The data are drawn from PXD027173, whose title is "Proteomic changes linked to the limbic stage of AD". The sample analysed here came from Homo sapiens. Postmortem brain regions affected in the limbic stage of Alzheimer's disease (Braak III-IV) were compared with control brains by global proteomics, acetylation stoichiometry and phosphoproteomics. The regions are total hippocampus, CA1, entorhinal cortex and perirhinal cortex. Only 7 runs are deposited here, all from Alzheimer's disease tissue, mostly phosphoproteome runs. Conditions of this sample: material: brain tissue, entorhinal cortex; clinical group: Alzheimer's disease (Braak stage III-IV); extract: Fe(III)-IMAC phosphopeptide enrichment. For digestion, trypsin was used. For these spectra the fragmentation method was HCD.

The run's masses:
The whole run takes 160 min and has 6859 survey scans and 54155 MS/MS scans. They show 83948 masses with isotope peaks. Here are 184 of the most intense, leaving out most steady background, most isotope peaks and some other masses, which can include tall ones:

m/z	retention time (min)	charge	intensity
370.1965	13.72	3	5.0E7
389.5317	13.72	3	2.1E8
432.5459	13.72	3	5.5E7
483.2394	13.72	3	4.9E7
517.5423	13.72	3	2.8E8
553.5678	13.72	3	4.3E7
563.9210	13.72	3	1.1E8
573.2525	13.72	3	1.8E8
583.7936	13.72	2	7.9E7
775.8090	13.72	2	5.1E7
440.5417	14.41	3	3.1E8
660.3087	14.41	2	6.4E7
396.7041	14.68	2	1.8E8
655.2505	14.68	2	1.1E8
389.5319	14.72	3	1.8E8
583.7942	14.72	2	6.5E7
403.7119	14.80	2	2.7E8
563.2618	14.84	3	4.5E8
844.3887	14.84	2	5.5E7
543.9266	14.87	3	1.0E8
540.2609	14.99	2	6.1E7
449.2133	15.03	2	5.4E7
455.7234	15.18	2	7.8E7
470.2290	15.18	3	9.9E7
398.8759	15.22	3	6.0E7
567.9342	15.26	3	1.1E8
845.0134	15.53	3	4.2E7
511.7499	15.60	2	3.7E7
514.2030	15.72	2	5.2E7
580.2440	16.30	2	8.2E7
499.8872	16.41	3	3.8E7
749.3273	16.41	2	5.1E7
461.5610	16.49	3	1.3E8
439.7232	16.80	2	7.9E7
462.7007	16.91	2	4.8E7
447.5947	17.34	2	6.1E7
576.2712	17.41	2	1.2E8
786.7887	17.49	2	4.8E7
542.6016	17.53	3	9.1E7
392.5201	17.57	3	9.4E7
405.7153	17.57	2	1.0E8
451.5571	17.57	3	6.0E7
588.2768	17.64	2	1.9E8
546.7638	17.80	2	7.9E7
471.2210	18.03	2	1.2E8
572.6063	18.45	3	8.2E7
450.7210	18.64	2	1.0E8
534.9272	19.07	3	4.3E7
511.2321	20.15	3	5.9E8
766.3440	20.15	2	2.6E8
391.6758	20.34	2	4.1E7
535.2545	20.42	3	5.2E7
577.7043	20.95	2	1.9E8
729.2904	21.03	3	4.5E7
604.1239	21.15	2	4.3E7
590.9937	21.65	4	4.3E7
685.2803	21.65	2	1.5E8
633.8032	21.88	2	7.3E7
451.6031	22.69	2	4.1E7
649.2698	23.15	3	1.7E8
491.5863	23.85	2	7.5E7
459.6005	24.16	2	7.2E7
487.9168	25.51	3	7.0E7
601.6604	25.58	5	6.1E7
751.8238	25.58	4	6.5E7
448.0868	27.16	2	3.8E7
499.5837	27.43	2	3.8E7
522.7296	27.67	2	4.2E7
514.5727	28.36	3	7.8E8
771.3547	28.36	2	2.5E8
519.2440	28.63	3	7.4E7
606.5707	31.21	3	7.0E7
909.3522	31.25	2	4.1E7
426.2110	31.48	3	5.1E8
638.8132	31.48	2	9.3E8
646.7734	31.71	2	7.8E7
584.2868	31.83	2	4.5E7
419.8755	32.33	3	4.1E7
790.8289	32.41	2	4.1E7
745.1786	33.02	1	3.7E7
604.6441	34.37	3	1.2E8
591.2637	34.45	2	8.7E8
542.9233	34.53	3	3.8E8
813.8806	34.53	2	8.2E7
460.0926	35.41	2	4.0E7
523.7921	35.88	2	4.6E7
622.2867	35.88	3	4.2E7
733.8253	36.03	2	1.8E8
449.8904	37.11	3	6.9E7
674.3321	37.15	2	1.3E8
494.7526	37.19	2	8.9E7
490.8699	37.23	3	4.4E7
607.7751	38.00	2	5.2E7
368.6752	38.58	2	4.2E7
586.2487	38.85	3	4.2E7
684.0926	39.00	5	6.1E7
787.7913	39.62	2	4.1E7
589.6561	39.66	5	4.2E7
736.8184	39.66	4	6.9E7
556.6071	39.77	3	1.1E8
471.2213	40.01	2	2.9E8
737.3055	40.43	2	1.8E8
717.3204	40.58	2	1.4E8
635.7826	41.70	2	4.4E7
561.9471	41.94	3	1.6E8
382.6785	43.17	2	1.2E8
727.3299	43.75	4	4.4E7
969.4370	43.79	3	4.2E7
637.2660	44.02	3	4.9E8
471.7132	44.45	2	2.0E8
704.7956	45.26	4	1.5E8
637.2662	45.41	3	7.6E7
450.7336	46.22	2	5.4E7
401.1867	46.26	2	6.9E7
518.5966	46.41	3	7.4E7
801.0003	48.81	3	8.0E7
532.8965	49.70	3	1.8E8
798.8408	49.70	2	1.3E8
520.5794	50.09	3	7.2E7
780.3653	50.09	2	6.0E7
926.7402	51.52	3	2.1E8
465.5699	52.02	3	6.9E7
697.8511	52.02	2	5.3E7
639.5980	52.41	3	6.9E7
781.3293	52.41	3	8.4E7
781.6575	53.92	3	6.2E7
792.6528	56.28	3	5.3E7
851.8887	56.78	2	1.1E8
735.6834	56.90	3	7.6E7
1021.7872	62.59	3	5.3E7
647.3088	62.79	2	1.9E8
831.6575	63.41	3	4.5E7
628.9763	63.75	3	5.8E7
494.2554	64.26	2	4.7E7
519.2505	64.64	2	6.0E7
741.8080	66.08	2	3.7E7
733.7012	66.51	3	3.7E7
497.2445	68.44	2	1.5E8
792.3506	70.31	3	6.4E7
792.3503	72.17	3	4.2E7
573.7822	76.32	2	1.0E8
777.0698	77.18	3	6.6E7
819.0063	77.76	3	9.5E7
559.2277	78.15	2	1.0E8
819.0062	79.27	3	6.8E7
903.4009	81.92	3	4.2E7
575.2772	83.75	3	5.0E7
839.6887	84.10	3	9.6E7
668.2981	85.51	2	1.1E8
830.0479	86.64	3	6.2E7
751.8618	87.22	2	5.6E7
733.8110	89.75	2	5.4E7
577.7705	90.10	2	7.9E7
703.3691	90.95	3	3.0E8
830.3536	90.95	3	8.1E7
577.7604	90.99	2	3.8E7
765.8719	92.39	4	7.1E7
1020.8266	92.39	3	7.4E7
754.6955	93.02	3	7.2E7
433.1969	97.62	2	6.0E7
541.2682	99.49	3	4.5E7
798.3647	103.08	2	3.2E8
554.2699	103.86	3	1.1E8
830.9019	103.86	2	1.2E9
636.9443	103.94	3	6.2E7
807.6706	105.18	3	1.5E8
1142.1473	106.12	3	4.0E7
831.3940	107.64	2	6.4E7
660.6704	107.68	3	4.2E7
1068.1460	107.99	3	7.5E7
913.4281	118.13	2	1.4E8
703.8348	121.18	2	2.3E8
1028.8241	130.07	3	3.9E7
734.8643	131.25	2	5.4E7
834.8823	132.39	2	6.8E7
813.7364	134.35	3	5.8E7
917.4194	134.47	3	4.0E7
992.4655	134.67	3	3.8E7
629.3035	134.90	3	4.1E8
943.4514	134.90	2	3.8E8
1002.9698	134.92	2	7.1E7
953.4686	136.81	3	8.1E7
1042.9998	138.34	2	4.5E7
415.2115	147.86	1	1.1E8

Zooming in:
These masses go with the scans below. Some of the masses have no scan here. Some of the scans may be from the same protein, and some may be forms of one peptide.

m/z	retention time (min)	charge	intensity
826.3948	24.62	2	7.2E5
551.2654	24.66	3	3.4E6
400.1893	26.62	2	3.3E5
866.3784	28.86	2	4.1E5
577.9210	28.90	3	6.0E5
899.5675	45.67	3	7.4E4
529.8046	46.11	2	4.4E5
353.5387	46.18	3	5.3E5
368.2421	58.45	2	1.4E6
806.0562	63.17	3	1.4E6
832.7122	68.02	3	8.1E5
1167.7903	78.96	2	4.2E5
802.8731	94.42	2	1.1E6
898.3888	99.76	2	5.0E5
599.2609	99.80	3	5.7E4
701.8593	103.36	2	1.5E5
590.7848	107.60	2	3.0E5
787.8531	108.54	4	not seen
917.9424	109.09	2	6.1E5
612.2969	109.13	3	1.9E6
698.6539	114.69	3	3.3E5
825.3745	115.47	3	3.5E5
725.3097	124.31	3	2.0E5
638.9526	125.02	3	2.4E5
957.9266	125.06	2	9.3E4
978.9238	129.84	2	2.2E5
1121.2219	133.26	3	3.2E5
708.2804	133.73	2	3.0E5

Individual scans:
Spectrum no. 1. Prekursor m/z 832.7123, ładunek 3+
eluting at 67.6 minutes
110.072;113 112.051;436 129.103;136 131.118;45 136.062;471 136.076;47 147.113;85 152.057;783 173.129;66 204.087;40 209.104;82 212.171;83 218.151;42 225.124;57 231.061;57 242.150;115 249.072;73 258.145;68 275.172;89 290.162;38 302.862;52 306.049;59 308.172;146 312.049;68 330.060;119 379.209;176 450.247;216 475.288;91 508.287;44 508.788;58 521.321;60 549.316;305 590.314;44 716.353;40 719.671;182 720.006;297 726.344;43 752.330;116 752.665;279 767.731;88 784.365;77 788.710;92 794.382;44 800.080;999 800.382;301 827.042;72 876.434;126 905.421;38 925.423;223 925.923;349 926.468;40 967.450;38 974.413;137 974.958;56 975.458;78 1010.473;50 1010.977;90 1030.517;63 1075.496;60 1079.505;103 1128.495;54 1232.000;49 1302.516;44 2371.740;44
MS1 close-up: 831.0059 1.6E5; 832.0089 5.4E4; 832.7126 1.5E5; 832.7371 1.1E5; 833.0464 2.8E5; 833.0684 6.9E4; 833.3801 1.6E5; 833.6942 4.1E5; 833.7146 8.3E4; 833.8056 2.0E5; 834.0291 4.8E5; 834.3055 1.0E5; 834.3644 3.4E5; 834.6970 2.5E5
Proposed sequence: LQHAVPADDGTTRS[+79.9663]PS[+79.9663]IDSIQK
Confidence: fair, 75%
Next best: LQHAVPADDGTT[+79.9663]RSPS[+79.9663]IDSIQK - speculative, 10%; LQHAVPADDGT[+79.9663]TRSPS[+79.9663]IDSIQK - speculative, 5%
The doubt is over which residue is modified.
Protein: Plakophilin-4 (PKP4, Q99569)
Peak assignments for the first candidate:
147.113: y1
275.172: y2
475.288: y4
590.314: y5
967.450: y8
974.413: y17 2+
752.330: y20 3+
242.150: b2
379.209: b3
450.247: b4
549.316: b5
129.103: y1-H2O
258.145: y2-NH3
726.344: y13-H3PO4 2+
925.423: y17-H3PO4 2+
974.958: y18-H3PO4 2+
1010.473: y19-H3PO4 2+
225.124: b2-NH3
716.353: b14-H3PO4 2+
521.321: a5
827.042: precursor-NH3 3+
308.172: int HAV
110.072: imm H
752.665: y20 3+ 13C
925.923: y17-H3PO4 2+ 13C
975.458: y18-H3PO4 2+ 13C
1010.977: y19-H3PO4 2+ 13C

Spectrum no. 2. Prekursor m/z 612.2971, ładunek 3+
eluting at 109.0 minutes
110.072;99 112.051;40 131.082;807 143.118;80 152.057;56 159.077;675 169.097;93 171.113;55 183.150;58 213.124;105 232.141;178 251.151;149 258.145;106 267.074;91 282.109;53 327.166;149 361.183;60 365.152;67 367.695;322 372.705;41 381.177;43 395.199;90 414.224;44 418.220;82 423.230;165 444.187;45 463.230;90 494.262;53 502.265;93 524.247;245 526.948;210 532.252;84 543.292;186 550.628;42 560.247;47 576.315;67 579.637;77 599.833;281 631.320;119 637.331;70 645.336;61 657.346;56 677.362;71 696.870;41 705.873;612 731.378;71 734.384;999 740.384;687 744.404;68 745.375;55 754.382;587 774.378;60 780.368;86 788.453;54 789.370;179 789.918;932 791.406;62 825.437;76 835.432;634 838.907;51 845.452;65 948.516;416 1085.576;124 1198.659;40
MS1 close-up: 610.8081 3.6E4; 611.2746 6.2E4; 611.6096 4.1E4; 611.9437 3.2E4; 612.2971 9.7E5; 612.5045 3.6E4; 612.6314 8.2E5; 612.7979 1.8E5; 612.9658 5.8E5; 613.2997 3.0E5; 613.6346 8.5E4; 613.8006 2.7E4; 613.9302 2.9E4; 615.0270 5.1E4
Proposed sequence: SAVS[+79.9663]PDLHITPIYEGR
Confidence: firm, 99%
Protein: Plakophilin-4 (PKP4, Q99569)
Peak assignments:
232.141: y2
361.183: y3
524.247: y4
637.331: y5
734.384: y6
367.695: y6 2+
835.432: y7
418.220: y7 2+
948.516: y8
1085.576: y9
543.292: y9 2+
1198.659: y10
599.833: y10 2+
657.346: y11 2+
705.873: y12 2+
789.370: y13 2+
838.907: y14 2+
159.077: b2
258.145: b3
444.187: b8 2+
696.870: y12-H2O 2+
740.384: y13-H3PO4 2+
780.368: y13-H2O 2+
789.918: y14-H3PO4 2+
825.437: y15-H3PO4 2+
327.166: b4-H3PO4
395.199: b8-H3PO4 2+
502.265: b10-H3PO4 2+
131.082: a2
579.637: precursor-H3PO4 3+
143.118: int AV-CO
171.113: int AV
251.151: int LH
267.074: int VS[+79.9663]
463.230: int PDLH
576.315: int PDLHI
677.362: int PDLHIT
110.072: imm H

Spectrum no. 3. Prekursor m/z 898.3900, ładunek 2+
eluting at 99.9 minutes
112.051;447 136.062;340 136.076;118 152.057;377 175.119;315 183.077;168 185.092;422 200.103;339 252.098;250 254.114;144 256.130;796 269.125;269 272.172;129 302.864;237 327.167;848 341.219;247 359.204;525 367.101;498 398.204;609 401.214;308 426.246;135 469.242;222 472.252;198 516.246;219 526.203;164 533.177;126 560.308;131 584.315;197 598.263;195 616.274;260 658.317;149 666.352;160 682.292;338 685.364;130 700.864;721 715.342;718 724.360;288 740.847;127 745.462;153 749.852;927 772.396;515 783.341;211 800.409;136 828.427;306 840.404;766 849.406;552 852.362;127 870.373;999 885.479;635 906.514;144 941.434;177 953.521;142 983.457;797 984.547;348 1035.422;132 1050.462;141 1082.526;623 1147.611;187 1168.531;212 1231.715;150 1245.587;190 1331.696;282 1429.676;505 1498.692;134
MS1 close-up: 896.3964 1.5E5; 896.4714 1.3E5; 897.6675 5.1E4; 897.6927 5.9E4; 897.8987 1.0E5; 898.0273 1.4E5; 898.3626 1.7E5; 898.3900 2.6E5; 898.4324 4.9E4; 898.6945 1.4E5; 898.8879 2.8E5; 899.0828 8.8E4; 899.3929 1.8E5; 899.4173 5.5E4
Proposed sequence: AQS[+79.9663]PSYVISTGVS[+79.9663]PSR
Confidence: firm, 98%
Protein: Plakophilin-4 (PKP4, Q99569)
Peak assignments:
175.119: y1
359.204: y3
526.203: y4
682.292: y6
783.341: y7
870.373: y8
983.457: y9
1082.526: y10
1245.587: y11
1429.676: y13
715.342: y13 2+
200.103: b2
367.101: b3
584.315: y6-H3PO4
685.364: y7-H3PO4
772.396: y8-H3PO4
852.362: y8-H2O
885.479: y9-H3PO4
984.547: y10-H3PO4
1147.611: y11-H3PO4
1331.696: y13-H3PO4
666.352: y13-H3PO4 2+
1498.692: y14-H3PO4
749.852: y14-H3PO4 2+
183.077: b2-NH3
269.125: b3-H3PO4
533.177: b5-H2O
616.274: b6-H3PO4
828.427: b8-H3PO4
849.406: precursor-H3PO4 2+
185.092: int PS
560.308: int PSYVI
136.076: imm Y

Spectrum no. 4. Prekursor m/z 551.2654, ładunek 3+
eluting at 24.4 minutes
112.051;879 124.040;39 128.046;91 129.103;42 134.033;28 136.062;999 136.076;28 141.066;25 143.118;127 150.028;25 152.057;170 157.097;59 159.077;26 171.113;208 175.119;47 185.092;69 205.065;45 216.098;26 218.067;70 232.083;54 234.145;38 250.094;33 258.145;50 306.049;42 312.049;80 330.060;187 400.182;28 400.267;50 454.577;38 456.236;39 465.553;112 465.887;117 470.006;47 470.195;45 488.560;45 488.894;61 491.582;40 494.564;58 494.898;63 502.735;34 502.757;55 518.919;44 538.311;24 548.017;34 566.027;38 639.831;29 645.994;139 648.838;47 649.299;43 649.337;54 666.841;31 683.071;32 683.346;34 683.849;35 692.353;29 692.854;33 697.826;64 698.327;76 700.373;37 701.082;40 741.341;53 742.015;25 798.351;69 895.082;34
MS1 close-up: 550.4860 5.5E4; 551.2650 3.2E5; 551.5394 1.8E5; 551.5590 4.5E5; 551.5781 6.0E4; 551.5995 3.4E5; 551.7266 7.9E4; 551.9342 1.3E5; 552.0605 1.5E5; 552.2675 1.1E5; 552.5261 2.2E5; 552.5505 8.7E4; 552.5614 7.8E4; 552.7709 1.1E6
Proposed sequence: VASPSQGQVGSSS[+79.9663]PKR
Confidence: fair, 65%
Next best: VASPSQGQVGSS[+79.9663]SPKR - speculative, 10%; VASPSQGQVGS[+79.9663]SSPKR - speculative, 10%
The doubt is over which residue is modified.
Protein: Plakophilin-4 (PKP4, Q99569)
Peak assignments for the first candidate:
175.119: y1
400.267: y3
798.351: y7
649.299: y12 2+
697.826: y13 2+
465.553: y13 3+
494.564: y14 3+
171.113: b2
258.145: b3
700.373: y7-H3PO4
648.838: y13-H3PO4 2+
692.353: y14-H3PO4 2+
143.118: a2
465.887: y13 3+ 13C
494.898: y14 3+ 13C
649.337: y13-H3PO4 2+ 13C
692.854: y14-H3PO4 2+ 13C
698.327: y13 2+ 13C

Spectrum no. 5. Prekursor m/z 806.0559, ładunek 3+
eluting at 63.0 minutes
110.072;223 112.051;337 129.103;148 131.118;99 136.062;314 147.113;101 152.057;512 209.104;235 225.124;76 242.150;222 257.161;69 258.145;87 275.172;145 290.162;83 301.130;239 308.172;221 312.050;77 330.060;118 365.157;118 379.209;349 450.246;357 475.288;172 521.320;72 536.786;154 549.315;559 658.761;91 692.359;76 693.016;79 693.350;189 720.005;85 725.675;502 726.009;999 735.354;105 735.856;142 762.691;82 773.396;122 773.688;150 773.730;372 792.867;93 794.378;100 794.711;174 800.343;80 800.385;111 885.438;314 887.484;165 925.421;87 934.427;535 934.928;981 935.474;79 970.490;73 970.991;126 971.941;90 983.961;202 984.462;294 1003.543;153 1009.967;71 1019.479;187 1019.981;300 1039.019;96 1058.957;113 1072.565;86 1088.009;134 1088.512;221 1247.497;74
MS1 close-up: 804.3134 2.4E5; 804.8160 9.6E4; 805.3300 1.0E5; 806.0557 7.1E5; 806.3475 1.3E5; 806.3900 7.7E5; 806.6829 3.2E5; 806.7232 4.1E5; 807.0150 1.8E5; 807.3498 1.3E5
Proposed sequence: LQHAVPADDGTTRS[+79.9663]PSIDSIQK
Confidence: fair, 70%
Next best: LQHAVPADDGTT[+79.9663]RSPSIDSIQK - speculative, 10%; LQHAVPADDGT[+79.9663]TRSPSIDSIQK - speculative, 5%
The doubt is over which residue is modified.
Protein: Plakophilin-4 (PKP4, Q99569)
Peak assignments for the first candidate:
147.113: y1
275.172: y2
475.288: y4
887.484: y8
735.354: y13 2+
792.867: y14 2+
934.427: y17 2+
983.961: y18 2+
1019.479: y19 2+
1088.009: y20 2+
725.675: y20 3+
242.150: b2
379.209: b3
450.246: b4
549.315: b5
129.103: y1-H2O
257.161: y2-H2O
258.145: y2-NH3
885.438: y17-H3PO4 2+
925.421: y17-H2O 2+
970.490: y19-H3PO4 2+
1039.019: y20-H3PO4 2+
225.124: b2-NH3
1088.512: b11-NH3
521.320: a5
773.396: precursor-H3PO4 3+
800.385: precursor-NH3 3+
308.172: int HAV
110.072: imm H
726.009: y20 3+ 13C
735.856: y13 2+ 13C
934.928: y17 2+ 13C
970.991: y19-H3PO4 2+ 13C
984.462: y18 2+ 13C
1019.981: y19 2+ 13C

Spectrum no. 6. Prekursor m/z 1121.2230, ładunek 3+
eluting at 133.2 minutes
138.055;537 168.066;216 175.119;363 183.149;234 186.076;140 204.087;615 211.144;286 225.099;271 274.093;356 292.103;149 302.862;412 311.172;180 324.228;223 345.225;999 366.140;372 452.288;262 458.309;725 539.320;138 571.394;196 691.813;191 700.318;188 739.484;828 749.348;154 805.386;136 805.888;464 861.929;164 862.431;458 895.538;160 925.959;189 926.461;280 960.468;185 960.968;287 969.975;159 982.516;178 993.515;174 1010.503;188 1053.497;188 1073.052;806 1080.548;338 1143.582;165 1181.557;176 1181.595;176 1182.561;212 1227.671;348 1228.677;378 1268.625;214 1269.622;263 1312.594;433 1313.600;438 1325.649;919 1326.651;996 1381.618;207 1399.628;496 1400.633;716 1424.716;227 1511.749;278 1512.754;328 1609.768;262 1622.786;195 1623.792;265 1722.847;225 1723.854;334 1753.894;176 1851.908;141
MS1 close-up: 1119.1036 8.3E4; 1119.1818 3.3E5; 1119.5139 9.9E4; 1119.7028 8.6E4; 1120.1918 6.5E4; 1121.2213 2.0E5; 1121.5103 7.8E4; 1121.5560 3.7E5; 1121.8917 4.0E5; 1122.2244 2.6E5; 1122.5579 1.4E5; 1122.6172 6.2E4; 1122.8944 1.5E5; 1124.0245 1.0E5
Proposed sequence: SHPSLSTTNQQMSPIIQSVGSTSSS[+79.9663]PALLGIR
Confidence: fair, 80%
Next best: SHPSLSTTNQQMSPIIQSVGSTSS[+79.9663]SPALLGIR - speculative, 15%
The doubt is over which residue is modified.
Protein: Plakophilin-4 (PKP4, Q99569)
Peak assignments for the first candidate:
175.119: y1
345.225: y3
458.309: y4
571.394: y5
739.484: y7
993.515: y9
1080.548: y10
1181.595: y11
1268.625: y12
1325.649: y13
1424.716: y14
1511.749: y15
1326.651: y25 2+
225.099: b2
1053.497: b10
1181.557: b11
1312.594: b12
1399.628: b13
700.318: b13 2+
1609.768: b15
805.386: b15 2+
1722.847: b16
861.929: b16 2+
925.959: b17 2+
895.538: y9-H3PO4
1227.671: y13-H3PO4
1622.786: y16-NH3
1381.618: b13-H2O
960.468: b18-H2O 2+
960.968: b18-NH3 2+
1010.503: b19-NH3 2+
183.149: int PI-CO
211.144: int PI
324.228: int PII
452.288: int PIIQ
539.320: int PIIQS
926.461: b17 2+ 13C
1182.561: b11 13C
1228.677: y13-H3PO4 13C
1269.622: y12 13C
1313.600: b12 13C
1400.633: b13 13C
1512.754: y15 13C
1623.792: y16-NH3 13C
1723.854: b16 13C

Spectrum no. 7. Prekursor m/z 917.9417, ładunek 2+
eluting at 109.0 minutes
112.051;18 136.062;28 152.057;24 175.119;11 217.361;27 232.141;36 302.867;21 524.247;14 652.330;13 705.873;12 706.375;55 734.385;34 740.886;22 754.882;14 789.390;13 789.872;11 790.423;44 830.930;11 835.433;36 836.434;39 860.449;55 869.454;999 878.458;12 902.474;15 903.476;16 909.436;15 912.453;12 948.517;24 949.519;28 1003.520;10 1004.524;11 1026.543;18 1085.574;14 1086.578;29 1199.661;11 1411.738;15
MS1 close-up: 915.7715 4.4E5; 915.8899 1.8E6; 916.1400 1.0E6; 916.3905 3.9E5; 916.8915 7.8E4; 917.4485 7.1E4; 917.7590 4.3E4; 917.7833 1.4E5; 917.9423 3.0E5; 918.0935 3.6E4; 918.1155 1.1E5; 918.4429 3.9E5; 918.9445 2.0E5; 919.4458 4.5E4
The same neutral mass as scan 2, in a different charge state and at about the same time. The peaks in common include scan 2's y2, y4, y6, y7, y8, y9 and y12 2+.
Proposed sequence: SAVS[+79.9663]PDLHITPIYEGR
Confidence: tentative, 50%
Next best: S[+79.9663]AVSPDLHITPIYEGR - tentative, 40%
The doubt is over which residue is modified.
Protein: Plakophilin-4 (PKP4, Q99569)
Peak assignments for the first candidate:
175.119: y1
232.141: y2
524.247: y4
734.385: y6
835.433: y7
948.517: y8
1085.574: y9
705.873: y12 2+
652.330: b7-H3PO4
789.390: b8-H3PO4
902.474: b9-H3PO4
1003.520: b10-H3PO4
909.436: precursor-NH3 2+
836.434: y7 13C
903.476: b9-H3PO4 13C
949.519: y8 13C
1004.524: b10-H3PO4 13C

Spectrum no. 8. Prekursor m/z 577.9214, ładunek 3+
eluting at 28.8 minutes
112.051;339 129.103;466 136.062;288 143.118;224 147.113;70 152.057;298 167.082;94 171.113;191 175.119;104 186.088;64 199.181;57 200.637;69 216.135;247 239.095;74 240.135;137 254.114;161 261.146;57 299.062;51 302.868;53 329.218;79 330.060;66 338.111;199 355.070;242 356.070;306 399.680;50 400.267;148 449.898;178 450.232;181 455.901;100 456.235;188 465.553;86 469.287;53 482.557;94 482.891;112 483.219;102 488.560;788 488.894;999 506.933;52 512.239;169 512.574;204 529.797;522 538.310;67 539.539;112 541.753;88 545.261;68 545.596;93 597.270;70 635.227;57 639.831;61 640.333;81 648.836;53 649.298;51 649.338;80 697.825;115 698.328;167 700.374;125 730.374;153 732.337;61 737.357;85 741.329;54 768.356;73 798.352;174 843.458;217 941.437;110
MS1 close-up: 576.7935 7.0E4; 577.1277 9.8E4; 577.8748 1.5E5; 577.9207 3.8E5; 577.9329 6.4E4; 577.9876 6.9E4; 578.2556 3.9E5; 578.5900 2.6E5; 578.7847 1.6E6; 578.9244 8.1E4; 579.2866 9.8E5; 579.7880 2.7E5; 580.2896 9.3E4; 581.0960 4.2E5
Proposed sequence: VAS[+79.9663]PSQGQVGSSS[+79.9663]PKR
Confidence: good, 95%
Protein: Plakophilin-4 (PKP4, Q99569)
Peak assignments:
175.119: y1
400.267: y3
200.637: y3 2+
741.329: y6
798.352: y7
399.680: y7 2+
541.753: y10 2+
649.298: y12 2+
697.825: y13 2+
465.553: y13 3+
171.113: b2
338.111: b3
469.287: y4-H3PO4
700.374: y7-H3PO4
597.270: y11-NH3 2+
648.836: y13-H3PO4 2+
732.337: y14-H3PO4 2+
240.135: b3-H3PO4
737.357: b8-H3PO4
143.118: a2
545.261: precursor-H3PO4 3+
545.596: precursor-H3PO4 3+ 13C
649.338: y13-H3PO4 2+ 13C
698.328: y13 2+ 13C

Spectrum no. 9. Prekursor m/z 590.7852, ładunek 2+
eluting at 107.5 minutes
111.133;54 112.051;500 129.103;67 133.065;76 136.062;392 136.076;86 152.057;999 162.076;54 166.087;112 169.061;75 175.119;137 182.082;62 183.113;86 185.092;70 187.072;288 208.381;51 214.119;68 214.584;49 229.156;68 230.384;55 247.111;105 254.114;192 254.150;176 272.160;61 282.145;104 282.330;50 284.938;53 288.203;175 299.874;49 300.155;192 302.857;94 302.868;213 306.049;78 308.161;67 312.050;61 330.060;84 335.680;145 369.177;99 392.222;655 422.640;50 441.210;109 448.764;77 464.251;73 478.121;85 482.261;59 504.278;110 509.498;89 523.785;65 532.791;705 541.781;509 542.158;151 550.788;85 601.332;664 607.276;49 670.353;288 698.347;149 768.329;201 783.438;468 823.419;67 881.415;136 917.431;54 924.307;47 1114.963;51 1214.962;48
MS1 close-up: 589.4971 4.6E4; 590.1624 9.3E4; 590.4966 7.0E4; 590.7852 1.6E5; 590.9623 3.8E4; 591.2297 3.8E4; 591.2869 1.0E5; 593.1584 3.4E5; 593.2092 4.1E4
Proposed sequence: EGILS[+79.9663]PSELR
Confidence: firm, 99%
Protein: Rho guanine nucleotide exchange factor 12 (ARHGEF12, Q9NZN5)
Peak assignments:
175.119: y1
288.203: y2
504.278: y4
601.332: y5
768.329: y6
881.415: y7
441.210: y7 2+
187.072: b2
300.155: b3
670.353: y6-H3PO4
335.680: y6-H3PO4 2+
783.438: y7-H3PO4
392.222: y7-H3PO4 2+
448.764: y8-H3PO4 2+
169.061: b2-H2O
282.145: b3-H2O
482.261: b5-H3PO4
272.160: a3

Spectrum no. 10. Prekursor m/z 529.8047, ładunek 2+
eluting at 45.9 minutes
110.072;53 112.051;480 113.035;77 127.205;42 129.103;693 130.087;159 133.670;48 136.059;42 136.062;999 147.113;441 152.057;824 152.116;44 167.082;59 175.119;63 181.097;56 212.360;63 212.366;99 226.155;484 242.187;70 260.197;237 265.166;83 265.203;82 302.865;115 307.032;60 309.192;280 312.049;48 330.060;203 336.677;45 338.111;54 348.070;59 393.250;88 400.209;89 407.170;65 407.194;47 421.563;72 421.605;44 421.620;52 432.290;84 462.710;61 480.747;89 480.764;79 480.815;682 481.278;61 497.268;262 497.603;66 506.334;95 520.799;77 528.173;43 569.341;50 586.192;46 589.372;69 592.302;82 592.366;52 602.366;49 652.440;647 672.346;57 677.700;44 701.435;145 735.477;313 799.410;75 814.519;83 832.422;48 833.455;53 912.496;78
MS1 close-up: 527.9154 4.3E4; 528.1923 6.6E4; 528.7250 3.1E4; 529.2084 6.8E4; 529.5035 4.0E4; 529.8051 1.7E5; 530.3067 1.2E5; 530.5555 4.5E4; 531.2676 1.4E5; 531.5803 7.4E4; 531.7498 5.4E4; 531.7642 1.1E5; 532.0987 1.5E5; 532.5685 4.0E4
Proposed sequence: PKT[+79.9663]PPVVIK
Confidence: firm, 99%
Protein: Synapse-associated protein 1 (SYAP1, Q96A49)
Peak assignments:
147.113: y1
260.197: y2
652.440: y6
833.455: y7
481.278: y8 2+
226.155: b2
407.170: b3
799.410: b7
400.209: b7 2+
912.496: b8
129.103: y1-H2O
130.087: y1-NH3
242.187: y2-H2O
735.477: y7-H3PO4
432.290: y8-H3PO4 2+
309.192: b3-H3PO4
602.366: b6-H3PO4
701.435: b7-H3PO4
814.519: b8-H3PO4
480.815: precursor-H3PO4 2+
520.799: precursor-H2O 2+
393.250: int PPVV
506.334: int PPVVI

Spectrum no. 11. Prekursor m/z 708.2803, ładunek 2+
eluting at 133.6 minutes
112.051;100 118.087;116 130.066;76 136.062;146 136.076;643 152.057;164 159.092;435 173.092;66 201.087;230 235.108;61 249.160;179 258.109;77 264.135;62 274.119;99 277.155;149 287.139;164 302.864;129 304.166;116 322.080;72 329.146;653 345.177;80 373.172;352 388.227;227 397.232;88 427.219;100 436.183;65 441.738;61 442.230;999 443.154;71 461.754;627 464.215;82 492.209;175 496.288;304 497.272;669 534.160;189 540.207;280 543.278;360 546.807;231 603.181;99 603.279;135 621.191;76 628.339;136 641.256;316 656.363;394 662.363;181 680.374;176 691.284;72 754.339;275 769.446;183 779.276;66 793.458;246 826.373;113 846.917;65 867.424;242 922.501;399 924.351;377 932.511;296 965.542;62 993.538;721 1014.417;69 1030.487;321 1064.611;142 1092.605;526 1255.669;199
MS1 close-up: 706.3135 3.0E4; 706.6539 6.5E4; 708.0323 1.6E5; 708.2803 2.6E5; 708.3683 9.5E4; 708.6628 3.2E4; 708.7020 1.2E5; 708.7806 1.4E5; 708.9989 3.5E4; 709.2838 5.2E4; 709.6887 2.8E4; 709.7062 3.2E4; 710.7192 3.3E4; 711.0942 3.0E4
Proposed sequence: AEQYPGS[+79.9663]PDSWV
Confidence: firm, 98%
Protein: Plakophilin-4 (PKP4, Q99569)
Peak assignments:
118.087: y1
304.166: y2
603.279: y5
924.351: y8
201.087: b2
329.146: b3
492.209: b4
826.373: y8-H3PO4
1014.417: b10-H3PO4
173.092: a2
464.215: a4
322.080: int PGS[+79.9663]
534.160: int PGS[+79.9663]PD
621.191: int PGS[+79.9663]PDS
136.076: imm Y
159.092: imm W

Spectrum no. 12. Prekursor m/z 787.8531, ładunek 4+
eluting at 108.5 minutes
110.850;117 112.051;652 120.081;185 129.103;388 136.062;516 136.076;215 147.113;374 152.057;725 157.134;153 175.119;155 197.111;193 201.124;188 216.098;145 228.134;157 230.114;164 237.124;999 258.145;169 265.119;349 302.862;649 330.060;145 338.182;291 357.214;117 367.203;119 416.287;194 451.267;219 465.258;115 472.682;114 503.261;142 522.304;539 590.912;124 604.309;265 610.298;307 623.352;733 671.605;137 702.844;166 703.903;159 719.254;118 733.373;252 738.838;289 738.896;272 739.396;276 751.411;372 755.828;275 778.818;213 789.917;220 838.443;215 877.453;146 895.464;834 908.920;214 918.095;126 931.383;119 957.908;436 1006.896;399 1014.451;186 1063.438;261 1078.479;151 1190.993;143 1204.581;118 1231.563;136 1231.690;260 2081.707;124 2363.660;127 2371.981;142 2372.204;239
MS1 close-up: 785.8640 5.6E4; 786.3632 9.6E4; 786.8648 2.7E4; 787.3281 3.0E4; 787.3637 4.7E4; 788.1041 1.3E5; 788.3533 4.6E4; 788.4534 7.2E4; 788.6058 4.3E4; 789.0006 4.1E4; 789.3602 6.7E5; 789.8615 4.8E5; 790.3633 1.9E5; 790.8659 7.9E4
Proposed sequence: TYY[+79.9663]S[+79.9663]PVYRSPN[+0.9840]HGTVELQGSQTALYR
Confidence: good, 90%
Protein: Plakophilin-4 (PKP4, Q99569)
Peak assignments:
175.119: y1
338.182: y2
451.267: y3
522.304: y4
623.352: y5
751.411: y6
838.443: y7
895.464: y8
265.119: b2
1006.896: b16 2+
671.605: b16 3+
1063.438: b17 2+
367.203: y6-H2O 2+
877.453: y8-H2O
503.261: y9-H2O 2+
957.908: b16-H3PO4 2+
1014.451: b17-H3PO4 2+
1078.479: b18-H3PO4 2+
237.124: a2
201.124: int TV
216.098: int SQ
230.114: int QT
258.145: int GTV
136.076: imm Y

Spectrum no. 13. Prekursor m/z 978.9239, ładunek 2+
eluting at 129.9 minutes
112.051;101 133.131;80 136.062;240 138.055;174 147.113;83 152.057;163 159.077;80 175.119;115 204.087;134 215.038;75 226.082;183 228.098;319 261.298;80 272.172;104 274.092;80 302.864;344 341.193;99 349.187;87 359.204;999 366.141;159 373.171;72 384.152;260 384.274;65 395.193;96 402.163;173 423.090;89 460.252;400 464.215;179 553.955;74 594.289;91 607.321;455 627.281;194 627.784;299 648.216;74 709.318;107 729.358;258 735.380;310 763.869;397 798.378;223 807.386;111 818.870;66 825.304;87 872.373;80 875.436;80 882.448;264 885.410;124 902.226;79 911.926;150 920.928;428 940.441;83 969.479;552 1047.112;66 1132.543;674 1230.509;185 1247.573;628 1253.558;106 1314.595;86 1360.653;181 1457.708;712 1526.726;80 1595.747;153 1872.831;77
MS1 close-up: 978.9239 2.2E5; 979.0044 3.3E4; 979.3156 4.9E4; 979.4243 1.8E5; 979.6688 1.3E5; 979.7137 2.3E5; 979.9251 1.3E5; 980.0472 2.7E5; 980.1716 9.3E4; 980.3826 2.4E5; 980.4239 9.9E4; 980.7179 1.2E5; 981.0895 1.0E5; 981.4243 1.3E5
Proposed sequence: ASSSS[+79.9663]PLDYSFQFTPSR
Confidence: firm, 98%
Protein: Serine/threonine-protein kinase PAK 5 (PAK5, Q9P286)
Peak assignments:
175.119: y1
359.204: y3
460.252: y4
607.321: y5
735.380: y6
882.448: y7
969.479: y8
1132.543: y9
1247.573: y10
1360.653: y11
1457.708: y12
729.358: y12 2+
159.077: b2
825.304: b8
341.193: y3-H2O
1526.726: y13-H3PO4
763.869: y13-H3PO4 2+
807.386: y14-H3PO4 2+
228.098: b3-H2O
402.163: b5-H3PO4

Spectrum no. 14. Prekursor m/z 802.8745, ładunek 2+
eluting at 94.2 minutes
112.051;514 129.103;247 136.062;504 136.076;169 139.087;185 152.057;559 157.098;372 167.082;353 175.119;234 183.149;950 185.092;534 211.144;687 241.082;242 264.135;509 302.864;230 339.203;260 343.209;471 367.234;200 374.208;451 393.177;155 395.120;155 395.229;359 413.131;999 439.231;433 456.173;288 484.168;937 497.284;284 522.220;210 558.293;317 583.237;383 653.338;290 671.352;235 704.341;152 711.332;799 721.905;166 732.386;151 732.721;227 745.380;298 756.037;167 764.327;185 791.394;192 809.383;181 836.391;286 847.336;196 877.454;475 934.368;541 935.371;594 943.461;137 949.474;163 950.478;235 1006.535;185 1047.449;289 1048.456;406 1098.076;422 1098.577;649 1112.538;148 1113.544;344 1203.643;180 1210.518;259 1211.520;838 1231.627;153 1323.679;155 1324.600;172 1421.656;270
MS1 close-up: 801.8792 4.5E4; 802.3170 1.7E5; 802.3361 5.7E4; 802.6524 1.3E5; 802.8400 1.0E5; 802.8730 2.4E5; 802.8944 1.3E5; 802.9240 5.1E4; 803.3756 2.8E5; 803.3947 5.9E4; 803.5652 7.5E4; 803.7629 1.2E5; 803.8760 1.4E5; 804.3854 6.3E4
Proposed sequence: PSPIYISSYSS[+79.9663]PAR
Confidence: fair, 75%
Next best: PSPIYISSYS[+79.9663]SPAR - speculative, 15%
The doubt is over which residue is modified.
Protein: Plakophilin-4 (PKP4, Q99569)
Peak assignments for the first candidate:
175.119: y1
343.209: y3
847.336: y7
934.368: y8
1047.449: y9
1210.518: y10
185.092: b2
395.229: b4
558.293: b5
836.391: y8-H3PO4
949.474: y9-H3PO4
1112.538: y10-H3PO4
167.082: b2-H2O
264.135: b3-H2O
157.098: a2
367.234: a4
374.208: int PIY
136.076: imm Y
935.371: y8 13C

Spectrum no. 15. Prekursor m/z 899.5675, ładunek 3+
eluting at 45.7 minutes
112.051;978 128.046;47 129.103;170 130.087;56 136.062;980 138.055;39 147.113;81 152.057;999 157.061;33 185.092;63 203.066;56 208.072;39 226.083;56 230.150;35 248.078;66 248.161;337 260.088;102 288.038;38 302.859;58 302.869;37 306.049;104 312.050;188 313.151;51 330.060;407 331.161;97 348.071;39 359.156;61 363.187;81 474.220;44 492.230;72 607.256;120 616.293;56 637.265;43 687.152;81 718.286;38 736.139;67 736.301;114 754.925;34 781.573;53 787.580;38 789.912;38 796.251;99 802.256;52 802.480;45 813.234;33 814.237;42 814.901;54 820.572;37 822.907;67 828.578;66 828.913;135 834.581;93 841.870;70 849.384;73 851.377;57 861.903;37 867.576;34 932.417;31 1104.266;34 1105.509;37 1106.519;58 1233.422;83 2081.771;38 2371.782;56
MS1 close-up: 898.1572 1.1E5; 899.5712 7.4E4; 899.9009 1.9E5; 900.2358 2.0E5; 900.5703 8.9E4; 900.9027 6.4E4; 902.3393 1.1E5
Proposed sequence: not identified

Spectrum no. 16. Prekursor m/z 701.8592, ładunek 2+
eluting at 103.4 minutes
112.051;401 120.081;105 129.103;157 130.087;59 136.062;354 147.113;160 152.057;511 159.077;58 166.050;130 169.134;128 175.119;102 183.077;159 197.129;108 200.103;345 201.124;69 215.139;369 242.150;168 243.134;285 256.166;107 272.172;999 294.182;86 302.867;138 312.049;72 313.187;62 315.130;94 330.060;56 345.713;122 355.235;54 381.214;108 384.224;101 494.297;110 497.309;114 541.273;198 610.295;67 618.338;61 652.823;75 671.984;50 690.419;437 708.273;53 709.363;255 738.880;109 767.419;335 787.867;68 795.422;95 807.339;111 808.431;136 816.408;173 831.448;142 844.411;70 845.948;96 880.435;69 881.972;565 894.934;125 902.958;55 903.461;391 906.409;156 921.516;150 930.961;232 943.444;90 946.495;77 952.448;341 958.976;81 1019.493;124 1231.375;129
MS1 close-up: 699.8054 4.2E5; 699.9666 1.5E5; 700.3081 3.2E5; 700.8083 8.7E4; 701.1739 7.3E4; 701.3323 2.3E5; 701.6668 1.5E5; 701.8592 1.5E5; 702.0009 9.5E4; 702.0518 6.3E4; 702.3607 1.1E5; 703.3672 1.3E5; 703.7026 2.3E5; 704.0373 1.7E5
Proposed sequence: AALQLVVS[+79.9663]PGDPR
Confidence: firm, 99%
Protein: Serine/threonine-protein kinase PAK 5 (PAK5, Q9P286)
Peak assignments:
175.119: y1
272.172: y2
541.273: y5
708.273: y6
807.339: y7
906.409: y8
1019.493: y9
256.166: b3
384.224: b4
497.309: b5
610.295: y6-H3PO4
709.363: y7-H3PO4
808.431: y8-H3PO4
921.516: y9-H3PO4
313.187: int ALQ
355.235: int LQL

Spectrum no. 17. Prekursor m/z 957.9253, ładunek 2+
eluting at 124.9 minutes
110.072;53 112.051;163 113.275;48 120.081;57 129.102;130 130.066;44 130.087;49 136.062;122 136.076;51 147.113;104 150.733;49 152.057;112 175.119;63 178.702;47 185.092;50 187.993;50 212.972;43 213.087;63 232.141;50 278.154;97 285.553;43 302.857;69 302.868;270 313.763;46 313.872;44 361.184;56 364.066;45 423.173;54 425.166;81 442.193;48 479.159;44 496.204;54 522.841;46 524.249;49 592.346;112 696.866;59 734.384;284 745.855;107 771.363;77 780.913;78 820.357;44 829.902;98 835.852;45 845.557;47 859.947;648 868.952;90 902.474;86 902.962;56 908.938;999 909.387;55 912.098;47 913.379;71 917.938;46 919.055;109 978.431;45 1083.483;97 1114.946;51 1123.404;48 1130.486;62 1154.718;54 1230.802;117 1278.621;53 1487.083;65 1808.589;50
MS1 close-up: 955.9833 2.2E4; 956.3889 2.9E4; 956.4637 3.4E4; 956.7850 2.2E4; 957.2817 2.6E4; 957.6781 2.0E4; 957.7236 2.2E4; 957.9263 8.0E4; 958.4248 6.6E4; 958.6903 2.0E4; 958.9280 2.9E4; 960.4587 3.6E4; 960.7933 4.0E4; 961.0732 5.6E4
Compared with scan 2, the neutral mass is about 79.97 Da heavier. Shared peaks include scan 2's y2, y3, y4 and y6. Shifted by that mass, divided by the ion's charge: scan 2's y10 to 1278.621, y12 2+ to 745.855.
Proposed sequence: SAVS[+79.9663]PDLHIT[+79.9663]PIYEGR
Confidence: good, 85%
Next best: S[+79.9663]AVSPDLHIT[+79.9663]PIYEGR - speculative, 10%
The doubt is over which residue is modified.
Protein: Plakophilin-4 (PKP4, Q99569)
Peak assignments for the first candidate:
175.119: y1
232.141: y2
361.184: y3
524.249: y4
734.384: y6
1278.621: y10
745.855: y12 2+
696.866: y12-H3PO4 2+
820.357: y13-H2O 2+
829.902: y14-H3PO4 2+
902.474: b9-H3PO4
1083.483: b10-H3PO4
908.938: precursor-H3PO4 2+
110.072: imm H
136.076: imm Y

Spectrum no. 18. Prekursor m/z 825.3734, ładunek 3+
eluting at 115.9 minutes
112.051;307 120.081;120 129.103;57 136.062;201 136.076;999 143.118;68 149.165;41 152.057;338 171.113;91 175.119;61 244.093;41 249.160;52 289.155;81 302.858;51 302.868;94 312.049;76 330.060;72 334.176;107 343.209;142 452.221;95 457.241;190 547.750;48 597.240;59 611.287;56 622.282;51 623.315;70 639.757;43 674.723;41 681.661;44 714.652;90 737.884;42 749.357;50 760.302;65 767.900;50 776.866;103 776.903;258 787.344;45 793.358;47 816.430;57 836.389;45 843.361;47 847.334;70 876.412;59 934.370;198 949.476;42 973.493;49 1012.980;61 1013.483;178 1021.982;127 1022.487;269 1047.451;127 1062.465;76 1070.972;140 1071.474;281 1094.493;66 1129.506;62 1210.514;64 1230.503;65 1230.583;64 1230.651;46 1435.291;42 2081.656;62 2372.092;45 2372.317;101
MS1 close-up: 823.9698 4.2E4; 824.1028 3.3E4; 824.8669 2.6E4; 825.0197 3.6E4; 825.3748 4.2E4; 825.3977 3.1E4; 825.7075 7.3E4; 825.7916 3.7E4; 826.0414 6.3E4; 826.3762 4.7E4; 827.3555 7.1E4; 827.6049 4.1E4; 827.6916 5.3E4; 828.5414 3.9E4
Proposed sequence: GLYPGSSKPS[+79.9663]PIYISSYSS[+79.9663]PAR
Confidence: tentative, 60%
Next best: GLYPGSSKPS[+79.9663]PIYISSYS[+79.9663]SPAR - speculative, 10%; GLYPGSS[+79.9663]KPSPIYISSYSS[+79.9663]PAR - speculative, 5%; GLYPGS[+79.9663]SKPSPIYISSYSS[+79.9663]PAR - speculative, 5%
The doubt is over which residue is modified.
Protein: Plakophilin-4 (PKP4, Q99569)
Peak assignments for the first candidate:
175.119: y1
343.209: y3
597.240: y5
760.302: y6
847.334: y7
934.370: y8
1047.451: y9
1210.514: y10
1070.972: y19 2+
171.113: b2
334.176: b3
749.357: y7-H3PO4
836.389: y8-H3PO4
949.476: y9-H3PO4
1021.982: y19-H3PO4 2+
1062.465: y19-NH3 2+
143.118: a2
457.241: int PGSSK
136.076: imm Y
1022.487: y19-H3PO4 2+ 13C
1071.474: y19 2+ 13C

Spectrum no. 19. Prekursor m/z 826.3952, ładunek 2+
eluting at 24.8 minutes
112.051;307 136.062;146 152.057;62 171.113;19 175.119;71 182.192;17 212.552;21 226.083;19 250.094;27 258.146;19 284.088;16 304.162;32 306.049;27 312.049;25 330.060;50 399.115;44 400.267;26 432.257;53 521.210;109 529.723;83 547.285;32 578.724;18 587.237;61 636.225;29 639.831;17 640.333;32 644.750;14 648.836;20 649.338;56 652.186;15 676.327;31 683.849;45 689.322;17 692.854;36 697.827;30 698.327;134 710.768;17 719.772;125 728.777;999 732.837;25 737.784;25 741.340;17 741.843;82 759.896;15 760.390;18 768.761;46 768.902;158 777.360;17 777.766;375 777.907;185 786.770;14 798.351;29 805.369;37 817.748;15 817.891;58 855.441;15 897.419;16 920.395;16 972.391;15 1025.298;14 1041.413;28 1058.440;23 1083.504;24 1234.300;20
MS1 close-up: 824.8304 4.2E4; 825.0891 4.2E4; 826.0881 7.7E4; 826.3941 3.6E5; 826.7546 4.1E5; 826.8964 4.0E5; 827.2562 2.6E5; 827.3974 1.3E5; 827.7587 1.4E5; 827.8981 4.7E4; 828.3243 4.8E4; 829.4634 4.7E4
Compared with scan 8, the neutral mass is about 79.97 Da lighter. The peaks in common include that scan's b2, y1, y3, y7 and y13 2+. Shifted by that mass: scan 8's b3 to 258.146.
Proposed sequence: VASPSQGQVGSSS[+79.9663]PKR
Confidence: tentative, 60%
Next best: VASPSQGQVGSS[+79.9663]SPKR - speculative, 15%; VASPSQGQVGS[+79.9663]SSPKR - speculative, 15%
The doubt is over which residue is modified.
Protein: Plakophilin-4 (PKP4, Q99569)
Peak assignments for the first candidate:
175.119: y1
400.267: y3
798.351: y7
897.419: y8
697.827: y13 2+
171.113: b2
258.146: b3
648.836: y13-H3PO4 2+

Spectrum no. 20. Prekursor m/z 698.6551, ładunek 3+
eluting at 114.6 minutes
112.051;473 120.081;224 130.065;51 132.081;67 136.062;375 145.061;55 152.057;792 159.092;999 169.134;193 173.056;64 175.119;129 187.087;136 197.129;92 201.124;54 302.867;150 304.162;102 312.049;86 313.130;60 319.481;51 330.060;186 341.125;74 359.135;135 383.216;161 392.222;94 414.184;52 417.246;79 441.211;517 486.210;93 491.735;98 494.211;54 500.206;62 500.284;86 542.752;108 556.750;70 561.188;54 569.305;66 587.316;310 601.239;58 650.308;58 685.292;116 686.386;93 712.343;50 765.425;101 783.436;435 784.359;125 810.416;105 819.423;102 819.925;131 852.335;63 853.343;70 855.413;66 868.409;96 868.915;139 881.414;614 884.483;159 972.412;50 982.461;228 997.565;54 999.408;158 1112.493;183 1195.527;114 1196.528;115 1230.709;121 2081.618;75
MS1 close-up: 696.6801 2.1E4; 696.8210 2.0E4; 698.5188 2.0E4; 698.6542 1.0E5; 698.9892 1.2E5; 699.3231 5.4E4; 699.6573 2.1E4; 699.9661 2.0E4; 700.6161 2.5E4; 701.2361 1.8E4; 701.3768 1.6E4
Proposed sequence: DGWNQNHFITPVST[+79.9663]LER
Confidence: good, 85%
Next best: DGWNQNHFITPVS[+79.9663]TLER - speculative, 15%
The doubt is over which residue is modified.
Protein: Plakophilin-4 (PKP4, Q99569)
Peak assignments for the first candidate:
175.119: y1
304.162: y2
417.246: y3
685.292: y5
784.359: y6
881.414: y7
441.211: y7 2+
982.461: y8
491.735: y8 2+
868.409: y14 2+
173.056: b2
359.135: b3
601.239: b5
852.335: b7
999.408: b8
500.206: b8 2+
1112.493: b9
556.750: b9 2+
500.284: y4-H3PO4
587.316: y5-H3PO4
686.386: y6-H3PO4
783.436: y7-H3PO4
392.222: y7-H3PO4 2+
884.483: y8-H3PO4
997.565: y9-H3PO4
819.423: y14-H3PO4 2+
341.125: b3-H2O
1195.527: b10-H2O
145.061: a2
169.134: int PV-CO
197.129: int PV
486.210: int GWNQ
494.211: int NQNH
120.081: imm F
159.092: imm W
819.925: y14-H3PO4 2+ 13C
868.915: y14 2+ 13C
1196.528: b10-H2O 13C

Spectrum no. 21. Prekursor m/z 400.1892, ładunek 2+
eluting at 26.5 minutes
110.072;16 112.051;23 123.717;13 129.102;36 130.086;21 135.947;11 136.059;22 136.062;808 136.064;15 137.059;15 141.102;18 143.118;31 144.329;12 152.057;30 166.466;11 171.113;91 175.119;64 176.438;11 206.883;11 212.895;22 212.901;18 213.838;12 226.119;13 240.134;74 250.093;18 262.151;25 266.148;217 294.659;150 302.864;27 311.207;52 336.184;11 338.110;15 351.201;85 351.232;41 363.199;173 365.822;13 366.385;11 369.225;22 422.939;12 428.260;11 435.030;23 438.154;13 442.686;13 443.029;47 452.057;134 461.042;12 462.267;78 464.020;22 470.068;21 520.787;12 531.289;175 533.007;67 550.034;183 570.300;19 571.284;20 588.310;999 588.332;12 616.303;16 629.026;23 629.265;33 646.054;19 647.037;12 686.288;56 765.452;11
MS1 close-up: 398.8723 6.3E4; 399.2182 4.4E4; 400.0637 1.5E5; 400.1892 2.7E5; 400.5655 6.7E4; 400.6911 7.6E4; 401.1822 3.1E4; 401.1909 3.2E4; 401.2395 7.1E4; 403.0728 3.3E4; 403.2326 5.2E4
Proposed sequence: IGS[+79.9663]VTSR
Confidence: firm, 99%
Protein: Plakophilin-4 (PKP4, Q99569)
Peak assignments:
175.119: y1
262.151: y2
363.199: y3
462.267: y4
629.265: y5
686.288: y6
171.113: b2
338.110: b3
531.289: y5-H3PO4
266.148: y5-H3PO4 2+
588.310: y6-H3PO4
294.659: y6-H3PO4 2+
240.134: b3-H3PO4
143.118: a2
351.201: precursor-H3PO4 2+

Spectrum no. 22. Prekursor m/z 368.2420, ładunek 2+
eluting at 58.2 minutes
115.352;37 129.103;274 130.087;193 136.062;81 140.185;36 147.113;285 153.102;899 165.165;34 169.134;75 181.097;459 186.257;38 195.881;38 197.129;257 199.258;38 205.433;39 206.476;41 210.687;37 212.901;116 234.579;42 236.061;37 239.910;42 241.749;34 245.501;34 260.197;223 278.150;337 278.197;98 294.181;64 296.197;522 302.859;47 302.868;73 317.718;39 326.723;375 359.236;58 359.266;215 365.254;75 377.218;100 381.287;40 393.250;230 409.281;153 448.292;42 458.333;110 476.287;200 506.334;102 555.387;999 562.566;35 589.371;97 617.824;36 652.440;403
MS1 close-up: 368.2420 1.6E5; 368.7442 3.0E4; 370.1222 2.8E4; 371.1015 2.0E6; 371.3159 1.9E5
Relative to scan 10, the neutral mass is about 323.13 Da lighter. Recurring here: scan 10's y1, y2 and y6. Moved by the same mass: scan 10's b7 to 476.287 (b5 here), b8 to 589.371 (b6 here).
Proposed sequence: T[-18.0106]PPVVIK
Confidence: good, 90%
Protein: Synapse-associated protein 1 (SYAP1, Q96A49)
Peak assignments:
147.113: y1
260.197: y2
359.266: y3
458.333: y4
555.387: y5
278.197: y5 2+
652.440: y6
326.723: y6 2+
181.097: b2
278.150: b3
377.218: b4
476.287: b5
589.371: b6
129.103: y1-H2O
130.087: y1-NH3
153.102: a2
448.292: a5
359.236: precursor-H2O 2+
169.134: int PV-CO
197.129: int PV
294.181: int PPV
296.197: int PVV
393.250: int PPVV
409.281: int PVVI
506.334: int PPVVI

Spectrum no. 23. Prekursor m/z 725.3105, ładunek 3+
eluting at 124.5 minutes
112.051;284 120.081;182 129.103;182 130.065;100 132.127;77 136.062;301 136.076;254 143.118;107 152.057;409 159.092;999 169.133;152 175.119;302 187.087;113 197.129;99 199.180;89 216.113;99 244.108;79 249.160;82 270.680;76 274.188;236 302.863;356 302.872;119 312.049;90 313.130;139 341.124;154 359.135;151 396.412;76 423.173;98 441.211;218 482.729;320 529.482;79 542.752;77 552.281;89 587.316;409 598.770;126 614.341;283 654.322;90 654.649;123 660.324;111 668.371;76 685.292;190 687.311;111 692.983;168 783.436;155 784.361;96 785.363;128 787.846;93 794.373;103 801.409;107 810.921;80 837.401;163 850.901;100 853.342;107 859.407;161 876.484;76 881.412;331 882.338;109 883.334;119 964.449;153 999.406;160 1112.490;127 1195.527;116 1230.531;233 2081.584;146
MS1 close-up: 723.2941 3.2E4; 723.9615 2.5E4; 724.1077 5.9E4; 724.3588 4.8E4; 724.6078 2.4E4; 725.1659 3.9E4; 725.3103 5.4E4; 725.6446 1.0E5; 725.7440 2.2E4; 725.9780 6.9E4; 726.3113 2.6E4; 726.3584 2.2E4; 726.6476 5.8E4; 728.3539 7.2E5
Proposed sequence: DGWNQNHFIT[+79.9663]PVST[+79.9663]LER
Confidence: tentative, 45%
Next best: DGWNQNHFIT[+79.9663]PVS[+79.9663]TLER - tentative, 45%
The doubt is over which residue is modified.
Protein: Plakophilin-4 (PKP4, Q99569)
Peak assignments for the first candidate:
175.119: y1
685.292: y5
784.361: y6
881.412: y7
441.211: y7 2+
359.135: b3
999.406: b8
1112.490: b9
587.316: y5-H3PO4
783.436: y7-H3PO4
964.449: y8-H3PO4
482.729: y8-H3PO4 2+
859.407: y14-H3PO4 2+
341.124: b3-H2O
1195.527: b10-H3PO4
120.081: imm F
159.092: imm W

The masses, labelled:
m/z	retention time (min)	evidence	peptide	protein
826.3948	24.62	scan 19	VASPSQGQVGSSS[+79.9663]PKR (site uncertain)	PKP4
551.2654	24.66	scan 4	VASPSQGQVGSSS[+79.9663]PKR (site uncertain)	PKP4
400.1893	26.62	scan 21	IGS[+79.9663]VTSR	PKP4
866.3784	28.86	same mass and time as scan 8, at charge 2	VAS[+79.9663]PSQGQVGSSS[+79.9663]PKR	PKP4
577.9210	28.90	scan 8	VAS[+79.9663]PSQGQVGSSS[+79.9663]PKR	PKP4
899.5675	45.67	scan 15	unlabelled	-
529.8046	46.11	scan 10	PKT[+79.9663]PPVVIK	SYAP1
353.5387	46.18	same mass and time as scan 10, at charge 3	PKT[+79.9663]PPVVIK	SYAP1
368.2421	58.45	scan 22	T[-18.0106]PPVVIK	SYAP1
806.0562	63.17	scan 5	LQHAVPADDGTTRS[+79.9663]PSIDSIQK (site uncertain)	PKP4
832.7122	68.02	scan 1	LQHAVPADDGTTRS[+79.9663]PS[+79.9663]IDSIQK (site uncertain)	PKP4
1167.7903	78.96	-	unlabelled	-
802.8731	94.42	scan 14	PSPIYISSYSS[+79.9663]PAR (site uncertain)	PKP4
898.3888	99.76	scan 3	AQS[+79.9663]PSYVISTGVS[+79.9663]PSR	PKP4
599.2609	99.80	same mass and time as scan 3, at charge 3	AQS[+79.9663]PSYVISTGVS[+79.9663]PSR	PKP4
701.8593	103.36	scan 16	AALQLVVS[+79.9663]PGDPR	PAK5
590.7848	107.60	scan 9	EGILS[+79.9663]PSELR	ARHGEF12
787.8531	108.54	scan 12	TYY[+79.9663]S[+79.9663]PVYRSPN[+0.9840]HGTVELQGSQTALYR	PKP4
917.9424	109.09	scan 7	SAVS[+79.9663]PDLHITPIYEGR (site uncertain)	PKP4
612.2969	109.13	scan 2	SAVS[+79.9663]PDLHITPIYEGR	PKP4
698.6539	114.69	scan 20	DGWNQNHFITPVST[+79.9663]LER (site uncertain)	PKP4
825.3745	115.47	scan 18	GLYPGSSKPS[+79.9663]PIYISSYSS[+79.9663]PAR (site uncertain)	PKP4
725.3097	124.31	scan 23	DGWNQNHFIT[+79.9663]PVST[+79.9663]LER (site uncertain)	PKP4
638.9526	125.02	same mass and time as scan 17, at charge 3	SAVS[+79.9663]PDLHIT[+79.9663]PIYEGR (site uncertain)	PKP4
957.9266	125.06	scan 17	SAVS[+79.9663]PDLHIT[+79.9663]PIYEGR (site uncertain)	PKP4
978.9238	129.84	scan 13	ASSSS[+79.9663]PLDYSFQFTPSR	PAK5
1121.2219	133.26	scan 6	SHPSLSTTNQQMSPIIQSVGSTSSS[+79.9663]PALLGIR (site uncertain)	PKP4
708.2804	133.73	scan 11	AEQYPGS[+79.9663]PDSWV	PKP4

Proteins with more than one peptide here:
- Scans 1, 2, 3, 4, 5, 6, 7, 8, 11, 12, 14, 17, 18, 19, 20, 21 and 23: 11 peptides of Plakophilin-4 (PKP4, Q99569). These scans cover residues 219-234, 288-294, 325-340, 403-444, 497-518, 1004-1020, 1025-1056, 1082-1103 and 1181-1192 of its 1192 residues.
- Scans 10 and 22: 2 peptides of Synapse-associated protein 1 (SYAP1, Q96A49). These scans cover residues 246-254 of its 352 residues.
- Scans 13 and 16: 2 peptides of Serine/threonine-protein kinase PAK 5 (PAK5, Q9P286). These scans cover residues 222-238 and 434-446 of its 719 residues.